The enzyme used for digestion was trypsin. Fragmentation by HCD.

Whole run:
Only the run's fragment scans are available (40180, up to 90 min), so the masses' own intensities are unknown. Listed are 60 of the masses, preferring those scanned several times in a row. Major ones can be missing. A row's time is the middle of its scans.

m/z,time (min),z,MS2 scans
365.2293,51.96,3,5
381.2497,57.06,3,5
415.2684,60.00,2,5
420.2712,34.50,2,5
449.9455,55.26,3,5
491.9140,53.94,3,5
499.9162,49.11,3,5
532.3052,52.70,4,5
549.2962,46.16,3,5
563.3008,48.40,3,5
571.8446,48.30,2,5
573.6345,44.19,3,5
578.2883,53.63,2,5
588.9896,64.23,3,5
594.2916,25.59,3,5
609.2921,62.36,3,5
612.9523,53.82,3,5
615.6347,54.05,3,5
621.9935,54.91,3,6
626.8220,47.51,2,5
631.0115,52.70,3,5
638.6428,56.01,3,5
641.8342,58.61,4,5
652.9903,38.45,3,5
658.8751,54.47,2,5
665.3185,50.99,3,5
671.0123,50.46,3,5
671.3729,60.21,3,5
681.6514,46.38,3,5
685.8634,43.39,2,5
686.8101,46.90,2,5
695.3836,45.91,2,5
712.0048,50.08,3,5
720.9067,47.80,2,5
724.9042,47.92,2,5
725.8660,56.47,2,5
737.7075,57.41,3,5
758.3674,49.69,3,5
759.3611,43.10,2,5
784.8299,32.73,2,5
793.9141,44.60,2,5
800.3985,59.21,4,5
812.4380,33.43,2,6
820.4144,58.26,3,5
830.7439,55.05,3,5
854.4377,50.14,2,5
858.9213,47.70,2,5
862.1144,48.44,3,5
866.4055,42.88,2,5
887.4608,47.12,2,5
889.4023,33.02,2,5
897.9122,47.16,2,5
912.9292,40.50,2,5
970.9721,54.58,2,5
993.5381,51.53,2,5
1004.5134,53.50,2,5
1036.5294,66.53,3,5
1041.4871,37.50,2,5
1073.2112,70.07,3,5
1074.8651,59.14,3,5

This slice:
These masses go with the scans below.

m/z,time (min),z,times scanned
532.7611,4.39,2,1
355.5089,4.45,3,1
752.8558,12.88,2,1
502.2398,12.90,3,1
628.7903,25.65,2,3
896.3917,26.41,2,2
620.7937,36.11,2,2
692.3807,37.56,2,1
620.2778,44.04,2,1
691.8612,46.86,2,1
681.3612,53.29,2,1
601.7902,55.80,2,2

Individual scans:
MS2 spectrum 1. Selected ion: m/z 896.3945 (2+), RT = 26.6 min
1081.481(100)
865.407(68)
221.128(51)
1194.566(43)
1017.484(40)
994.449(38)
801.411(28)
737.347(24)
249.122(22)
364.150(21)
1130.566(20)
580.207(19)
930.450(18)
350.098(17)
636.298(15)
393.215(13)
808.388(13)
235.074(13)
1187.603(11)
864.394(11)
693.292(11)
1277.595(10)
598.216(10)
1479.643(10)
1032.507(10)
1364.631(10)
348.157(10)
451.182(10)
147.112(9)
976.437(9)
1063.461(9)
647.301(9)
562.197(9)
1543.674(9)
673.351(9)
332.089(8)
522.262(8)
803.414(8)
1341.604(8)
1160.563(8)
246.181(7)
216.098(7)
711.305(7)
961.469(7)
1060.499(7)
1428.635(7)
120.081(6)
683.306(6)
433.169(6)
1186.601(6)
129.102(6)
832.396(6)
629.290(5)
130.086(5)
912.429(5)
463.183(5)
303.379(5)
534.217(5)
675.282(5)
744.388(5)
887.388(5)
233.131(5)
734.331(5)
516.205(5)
Match: TFDSM[Oxidation]LSEGATNEM[Oxidation]VK
Reliability: near certain
Fragment matches:
120.081 → immonium F
129.102 → y1-H2O
130.086 → y1-NH3
147.112 → y1
216.098 → int TN
221.128 → a2
235.074 → int SM[Oxidation]
246.181 → y2
249.122 → b2
332.089 → int DSM[Oxidation]-H2O
348.157 → int SM[Oxidation]L
350.098 → int DSM[Oxidation]
364.150 → b3
393.215 → y3
433.169 → b4-H2O
451.182 → b4
463.183 → int DSM[Oxidation]L
522.262 → y4
534.217 → b5-CH4SO
580.207 → b5-H2O
598.216 → b5
636.298 → y5
647.301 → b6-CH4SO
673.351 → y6-CH4SO
683.306 → a6
693.292 → b6-H2O
711.305 → b6
734.331 → b7-CH4SO
737.347 → y6
744.388 → y7-CH4SO
801.411 → y8-CH4SO
808.388 → y7
864.394 → prec-CH4SO^2+
865.407 → y8
887.388 → prec-H2O^2+
930.450 → y9-CH4SO
976.437 → y9-H2O
994.449 → y9
1017.484 → y10-CH4SO
1063.461 → y10-H2O
1081.481 → y10
1130.566 → y11-CH4SO
1194.566 → y11
1277.595 → y12-CH4SO
1341.604 → y12
1364.631 → y13-CH4SO
1428.635 → y13
1543.674 → y14

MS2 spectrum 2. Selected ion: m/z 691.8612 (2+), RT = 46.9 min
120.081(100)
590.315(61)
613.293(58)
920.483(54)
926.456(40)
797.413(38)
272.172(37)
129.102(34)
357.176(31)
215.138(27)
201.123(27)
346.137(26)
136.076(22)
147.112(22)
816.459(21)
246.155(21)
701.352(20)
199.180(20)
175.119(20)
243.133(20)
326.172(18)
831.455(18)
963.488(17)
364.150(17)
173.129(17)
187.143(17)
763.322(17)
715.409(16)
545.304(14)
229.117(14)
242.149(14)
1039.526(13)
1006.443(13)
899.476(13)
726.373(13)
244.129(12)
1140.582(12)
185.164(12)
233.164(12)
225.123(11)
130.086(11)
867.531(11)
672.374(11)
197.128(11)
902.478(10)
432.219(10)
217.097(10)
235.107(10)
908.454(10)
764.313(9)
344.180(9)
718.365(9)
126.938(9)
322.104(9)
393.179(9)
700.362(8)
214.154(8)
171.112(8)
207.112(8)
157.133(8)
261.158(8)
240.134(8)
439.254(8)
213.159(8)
Match: ELTIEAIPRPED
Reliability: near certain
Fragment matches:
215.138 → a2
225.123 → b2-H2O
243.133 → b2
326.172 → b3-H2O
344.180 → b3
439.254 → b4-H2O
613.293 → y5
726.373 → y6
797.413 → y7
908.454 → y8-H2O
926.456 → y8
1039.526 → y9
1140.582 → y10

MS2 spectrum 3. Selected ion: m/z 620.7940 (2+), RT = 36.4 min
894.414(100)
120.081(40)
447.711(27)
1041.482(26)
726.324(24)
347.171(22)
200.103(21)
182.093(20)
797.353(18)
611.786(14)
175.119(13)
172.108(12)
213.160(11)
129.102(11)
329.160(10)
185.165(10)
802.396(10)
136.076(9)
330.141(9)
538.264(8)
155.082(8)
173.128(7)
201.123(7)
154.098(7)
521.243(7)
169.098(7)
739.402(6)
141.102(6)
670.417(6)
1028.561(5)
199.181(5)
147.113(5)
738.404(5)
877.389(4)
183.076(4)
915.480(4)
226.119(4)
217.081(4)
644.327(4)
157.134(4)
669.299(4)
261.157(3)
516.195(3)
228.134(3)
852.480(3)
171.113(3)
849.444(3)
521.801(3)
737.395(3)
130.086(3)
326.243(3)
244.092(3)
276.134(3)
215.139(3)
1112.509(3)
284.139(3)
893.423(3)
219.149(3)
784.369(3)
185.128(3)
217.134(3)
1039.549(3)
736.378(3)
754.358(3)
Match: QAFPAGMSFER
Reliability: near certain
Fragment matches:
120.081 → immonium F
141.102 → int PA-CO
169.098 → int PA
172.108 → a2
175.119 → y1
182.093 → b2-H2O
183.076 → b2-NH3
200.103 → b2
226.119 → int PAG
329.160 → b3-H2O
330.141 → b3-NH3
347.171 → b3
447.711 → y8^2+
521.243 → y9^2+
538.264 → y4
611.786 → prec-H2O^2+
669.299 → y5
726.324 → y6
877.389 → y8-NH3
894.414 → y8
1041.482 → y9
1112.509 → y10

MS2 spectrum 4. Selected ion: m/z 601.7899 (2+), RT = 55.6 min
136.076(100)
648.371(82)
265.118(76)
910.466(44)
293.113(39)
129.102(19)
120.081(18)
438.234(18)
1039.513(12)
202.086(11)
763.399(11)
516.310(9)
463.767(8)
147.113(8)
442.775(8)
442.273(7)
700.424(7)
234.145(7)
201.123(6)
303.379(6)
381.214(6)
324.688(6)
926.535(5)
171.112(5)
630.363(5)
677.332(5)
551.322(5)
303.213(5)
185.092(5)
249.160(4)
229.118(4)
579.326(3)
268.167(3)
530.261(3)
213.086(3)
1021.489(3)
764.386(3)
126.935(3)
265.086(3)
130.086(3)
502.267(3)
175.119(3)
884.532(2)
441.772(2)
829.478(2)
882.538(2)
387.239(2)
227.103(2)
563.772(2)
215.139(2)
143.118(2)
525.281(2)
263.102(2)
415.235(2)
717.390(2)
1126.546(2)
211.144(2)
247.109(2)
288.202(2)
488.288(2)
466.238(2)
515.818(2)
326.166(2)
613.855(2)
Match: YEFDPLGFSK
Reliability: near certain
Fragment matches:
120.081 → immonium F
129.102 → y1-H2O
130.086 → y1-NH3
136.076 → immonium Y
143.118 → int LG-CO
147.113 → y1
171.112 → int LG
185.092 → int DP-CO
211.144 → int PL
213.086 → int DP
234.145 → y2
263.102 → int FD
265.118 → a2
268.167 → int PLG
293.113 → b2
324.688 → y6^2+
381.214 → y3
415.235 → int PLGF
438.234 → y4
502.267 → int PLGFS
551.322 → y5
630.363 → y6-H2O
648.371 → y6
763.399 → y7
910.466 → y8
1021.489 → y9-H2O
1039.513 → y9

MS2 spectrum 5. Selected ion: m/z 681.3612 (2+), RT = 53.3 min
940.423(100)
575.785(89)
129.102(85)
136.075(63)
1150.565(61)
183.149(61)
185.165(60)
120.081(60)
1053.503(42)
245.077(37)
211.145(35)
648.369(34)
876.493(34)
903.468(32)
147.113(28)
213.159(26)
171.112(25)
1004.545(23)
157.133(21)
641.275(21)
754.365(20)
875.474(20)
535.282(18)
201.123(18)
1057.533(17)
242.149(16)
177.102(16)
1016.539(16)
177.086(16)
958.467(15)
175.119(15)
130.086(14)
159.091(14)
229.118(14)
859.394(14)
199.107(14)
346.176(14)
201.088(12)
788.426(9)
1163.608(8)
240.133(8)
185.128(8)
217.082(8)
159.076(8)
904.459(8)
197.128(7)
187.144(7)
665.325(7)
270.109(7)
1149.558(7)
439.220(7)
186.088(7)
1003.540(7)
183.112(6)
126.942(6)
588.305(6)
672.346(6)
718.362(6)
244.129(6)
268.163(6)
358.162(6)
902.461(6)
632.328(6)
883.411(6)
Match: TPFLDSLAAN[Deamidated]GVR
Reliability: toss-up
Fragment matches:
120.081 → immonium F
171.112 → a2
175.119 → y1
199.107 → b2
346.176 → b3
588.305 → y6
672.346 → prec-H2O^2+
788.426 → y8
1016.539 → y10
1163.608 → y11

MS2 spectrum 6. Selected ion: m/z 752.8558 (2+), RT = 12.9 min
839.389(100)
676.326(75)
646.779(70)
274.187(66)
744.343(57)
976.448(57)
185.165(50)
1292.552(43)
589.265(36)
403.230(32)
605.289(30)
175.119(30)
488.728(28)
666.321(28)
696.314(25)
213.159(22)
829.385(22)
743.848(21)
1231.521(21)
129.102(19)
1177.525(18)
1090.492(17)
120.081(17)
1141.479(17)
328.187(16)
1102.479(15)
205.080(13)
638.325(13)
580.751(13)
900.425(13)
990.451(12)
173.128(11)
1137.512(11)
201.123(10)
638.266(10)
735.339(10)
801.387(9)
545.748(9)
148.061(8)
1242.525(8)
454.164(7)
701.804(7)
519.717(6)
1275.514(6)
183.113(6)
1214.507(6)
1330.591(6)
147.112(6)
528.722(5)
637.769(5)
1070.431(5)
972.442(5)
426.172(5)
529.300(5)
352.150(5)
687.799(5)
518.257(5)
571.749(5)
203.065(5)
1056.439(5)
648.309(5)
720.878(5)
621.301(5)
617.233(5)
Match: LVDSNHYASDEVR
Reliability: near certain
Fragment matches:
175.119 → y1
185.165 → a2
203.065 → int DS
213.159 → b2
274.187 → y2
328.187 → b3
403.230 → y3
454.164 → int DSNH
488.728 → y8^2+
518.257 → y4
545.748 → y9^2+
580.751 → y10-NH3^2+
589.265 → y10^2+
605.289 → y5
637.769 → y11-H2O^2+
638.266 → y11-NH3^2+
638.325 → a6
646.779 → y11^2+
648.309 → b6-H2O
666.321 → b6
676.326 → y6
687.799 → y12-NH3^2+
696.314 → y12^2+
743.848 → prec-H2O^2+
744.343 → prec-NH3^2+
801.387 → a7
829.385 → b7
839.389 → y7
900.425 → b8
976.448 → y8
1090.492 → y9
1102.479 → b10
1177.525 → y10
1214.507 → b11-NH3
1231.521 → b11
1275.514 → y11-NH3
1292.552 → y11
1330.591 → b12

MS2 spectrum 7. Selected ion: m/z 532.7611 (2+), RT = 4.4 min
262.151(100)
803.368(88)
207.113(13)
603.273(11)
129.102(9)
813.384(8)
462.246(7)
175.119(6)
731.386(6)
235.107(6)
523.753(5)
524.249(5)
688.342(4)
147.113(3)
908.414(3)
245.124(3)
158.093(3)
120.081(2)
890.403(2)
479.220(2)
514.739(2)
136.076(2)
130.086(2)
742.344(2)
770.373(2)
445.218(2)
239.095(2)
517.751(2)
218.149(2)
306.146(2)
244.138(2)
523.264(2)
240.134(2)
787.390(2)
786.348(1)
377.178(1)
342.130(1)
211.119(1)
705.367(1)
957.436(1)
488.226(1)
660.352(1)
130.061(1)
Match: SFARPEDSR
Reliability: near certain
Fragment matches:
120.081 → immonium F
158.093 → y1-NH3
175.119 → y1
207.113 → a2
235.107 → b2
244.138 → y2-H2O
245.124 → y2-NH3
262.151 → y2
306.146 → b3
342.130 → int PED
377.178 → y3
445.218 → b4-NH3
462.246 → b4
523.753 → prec-H2O^2+
524.249 → prec-NH3^2+
603.273 → y5
688.342 → b6
742.344 → y6-NH3
786.348 → b7-NH3
803.368 → b7
813.384 → y7-NH3
890.403 → b8

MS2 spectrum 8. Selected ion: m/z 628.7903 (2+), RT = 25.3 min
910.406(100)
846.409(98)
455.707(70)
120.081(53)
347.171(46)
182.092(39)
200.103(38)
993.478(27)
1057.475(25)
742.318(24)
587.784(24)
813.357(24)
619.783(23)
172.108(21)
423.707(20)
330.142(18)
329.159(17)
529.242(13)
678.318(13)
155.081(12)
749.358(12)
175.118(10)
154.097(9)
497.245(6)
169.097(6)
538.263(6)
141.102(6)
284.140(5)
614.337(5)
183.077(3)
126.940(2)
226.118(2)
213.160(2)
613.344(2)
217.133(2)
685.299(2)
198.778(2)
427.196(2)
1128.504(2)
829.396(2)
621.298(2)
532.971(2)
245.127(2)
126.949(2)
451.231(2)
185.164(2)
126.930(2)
Relative to scan 3, the neutral mass is about 15.99 Da heavier. Recurring here: that scan's b2, b3, y1 and y4. Moved by the same mass, divided by the ion's charge: scan 3's y5 to 685.299, y6 to 742.318, y8 to 910.406, y8^2+ to 455.707, y9 to 1057.475.
Match: QAFPAGM[Oxidation]SFER
Reliability: near certain
Fragment matches:
120.081 → immonium F
141.102 → int PA-CO
169.097 → int PA
172.108 → a2
175.118 → y1
182.092 → b2-H2O
183.077 → b2-NH3
200.103 → b2
217.133 → int FP-CO
226.118 → int PAG
245.127 → int FP
329.159 → b3-H2O
330.142 → b3-NH3
347.171 → b3
423.707 → y8-CH4SO^2+
427.196 → b4-NH3
451.231 → y3
455.707 → y8^2+
497.245 → b5-H2O
529.242 → y9^2+
538.263 → y4
619.783 → prec-H2O^2+
621.298 → y5-CH4SO
678.318 → y6-CH4SO
685.299 → y5
742.318 → y6
749.358 → y7-CH4SO
813.357 → y7
846.409 → y8-CH4SO
910.406 → y8
993.478 → y9-CH4SO
1057.475 → y9
1128.504 → y10

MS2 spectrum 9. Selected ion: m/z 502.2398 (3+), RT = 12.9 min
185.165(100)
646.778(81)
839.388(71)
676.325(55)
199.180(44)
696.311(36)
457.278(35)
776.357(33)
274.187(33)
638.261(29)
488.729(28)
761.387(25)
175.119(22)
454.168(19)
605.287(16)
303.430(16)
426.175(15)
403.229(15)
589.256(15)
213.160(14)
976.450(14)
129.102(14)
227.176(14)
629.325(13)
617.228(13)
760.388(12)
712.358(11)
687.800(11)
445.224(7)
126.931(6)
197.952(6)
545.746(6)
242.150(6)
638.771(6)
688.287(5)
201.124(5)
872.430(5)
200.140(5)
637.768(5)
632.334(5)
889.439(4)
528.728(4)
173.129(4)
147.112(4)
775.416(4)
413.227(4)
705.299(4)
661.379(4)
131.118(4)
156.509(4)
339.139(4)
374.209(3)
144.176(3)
The same neutral mass as scan 6, in a different charge state and at about the same time. The peaks in common include that scan's y5, y6, y7, y8, y8^2+, y9^2+, y11^2+ and y12^2+.
Match: LVDSNHYASDEVR
Reliability: near certain
Fragment matches:
175.119 → y1
185.165 → a2
213.160 → b2
274.187 → y2
339.139 → int SNH
403.229 → y3
454.168 → int DSNH
488.729 → y8^2+
545.746 → y9^2+
605.287 → y5
637.768 → y11-H2O^2+
638.261 → y11-NH3^2+
646.778 → y11^2+
676.325 → y6
687.800 → y12-NH3^2+
696.311 → y12^2+
839.388 → y7
976.450 → y8

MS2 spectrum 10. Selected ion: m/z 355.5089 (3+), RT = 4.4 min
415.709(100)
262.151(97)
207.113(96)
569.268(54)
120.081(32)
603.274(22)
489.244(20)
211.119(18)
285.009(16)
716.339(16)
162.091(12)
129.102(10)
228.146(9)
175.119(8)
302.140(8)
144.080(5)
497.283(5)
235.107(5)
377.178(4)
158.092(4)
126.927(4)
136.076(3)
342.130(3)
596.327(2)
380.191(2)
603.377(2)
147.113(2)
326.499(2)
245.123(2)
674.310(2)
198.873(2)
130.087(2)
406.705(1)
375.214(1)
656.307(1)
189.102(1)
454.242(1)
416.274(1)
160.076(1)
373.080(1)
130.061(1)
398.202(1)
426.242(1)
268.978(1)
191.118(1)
The same neutral mass as scan 7, at another charge and at about the same time. Shared peaks include scan 7's b2, y1, y2, y3 and y5.
Match: SFARPEDSR
Reliability: near certain
Fragment matches:
120.081 → immonium F
158.092 → y1-NH3
175.119 → y1
207.113 → a2
228.146 → int AR
235.107 → b2
245.123 → y2-NH3
262.151 → y2
302.140 → y5^2+
326.499 → y8^3+
342.130 → int PED
375.214 → int FAR
377.178 → y3
380.191 → y6^2+
406.705 → y7-H2O^2+
415.709 → y7^2+
454.242 → int ARPE
489.244 → y8^2+
603.274 → y5

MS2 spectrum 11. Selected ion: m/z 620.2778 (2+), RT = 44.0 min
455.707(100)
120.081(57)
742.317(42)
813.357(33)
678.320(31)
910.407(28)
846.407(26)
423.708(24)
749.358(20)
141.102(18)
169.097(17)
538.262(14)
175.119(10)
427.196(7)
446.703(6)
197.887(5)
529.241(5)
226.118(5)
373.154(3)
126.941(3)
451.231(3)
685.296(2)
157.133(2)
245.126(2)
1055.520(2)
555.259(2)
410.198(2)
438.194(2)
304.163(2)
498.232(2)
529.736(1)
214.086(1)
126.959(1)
Relative to scan 8, this peptide measures about 17.03 Da lighter. The peaks in common include scan 8's y3, y4, y5, y6, y7, y8, y8^2+ and y9^2+.
Match: [Gln->pyro-Glu]-QAFPAGM[Oxidation]SFER
Reliability: near certain
Fragment matches:
120.081 → immonium F
141.102 → int PA-CO
169.097 → int PA
175.119 → y1
226.118 → int PAG
245.126 → int FP
304.163 → y2
373.154 → int PAGM[Oxidation]
423.708 → y8-CH4SO^2+
427.196 → b4
446.703 → y8-H2O^2+
451.231 → y3
455.707 → y8^2+
498.232 → b5
529.241 → y9^2+
538.262 → y4
555.259 → b6
678.320 → y6-CH4SO
685.296 → y5
742.317 → y6
749.358 → y7-CH4SO
813.357 → y7
846.407 → y8-CH4SO
910.407 → y8

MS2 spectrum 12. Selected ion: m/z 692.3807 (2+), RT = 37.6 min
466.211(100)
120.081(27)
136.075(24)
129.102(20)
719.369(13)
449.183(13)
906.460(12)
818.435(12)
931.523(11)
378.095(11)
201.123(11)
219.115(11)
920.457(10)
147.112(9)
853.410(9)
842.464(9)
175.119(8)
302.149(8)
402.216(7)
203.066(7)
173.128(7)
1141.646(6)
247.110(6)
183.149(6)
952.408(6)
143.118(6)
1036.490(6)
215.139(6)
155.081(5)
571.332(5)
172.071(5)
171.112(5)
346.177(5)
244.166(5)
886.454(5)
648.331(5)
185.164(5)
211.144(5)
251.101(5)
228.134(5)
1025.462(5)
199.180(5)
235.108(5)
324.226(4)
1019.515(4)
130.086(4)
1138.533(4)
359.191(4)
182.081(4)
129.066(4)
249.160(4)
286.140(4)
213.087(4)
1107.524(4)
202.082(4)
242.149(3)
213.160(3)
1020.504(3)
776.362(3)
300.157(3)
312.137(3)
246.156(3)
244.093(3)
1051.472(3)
Match: GNAPILVATDVASR
Reliability: very likely
Fragment matches:
172.071 → b2
175.119 → y1
571.332 → y11^2+
648.331 → y6
719.369 → y7
818.435 → y8
931.523 → y9
1141.646 → y11

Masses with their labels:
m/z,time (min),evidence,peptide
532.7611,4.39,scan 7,SFARPEDSR
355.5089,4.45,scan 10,SFARPEDSR
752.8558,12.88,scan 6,LVDSNHYASDEVR
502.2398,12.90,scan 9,LVDSNHYASDEVR
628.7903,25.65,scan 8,QAFPAGM[Oxidation]SFER
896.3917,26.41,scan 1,TFDSM[Oxidation]LSEGATNEM[Oxidation]VK
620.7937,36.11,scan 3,QAFPAGMSFER
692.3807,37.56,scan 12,GNAPILVATDVASR
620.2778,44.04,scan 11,[Gln->pyro-Glu]-QAFPAGM[Oxidation]SFER
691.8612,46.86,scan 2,ELTIEAIPRPED
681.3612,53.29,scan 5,TPFLDSLAAN[Deamidated]GVR (uncertain)
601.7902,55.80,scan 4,YEFDPLGFSK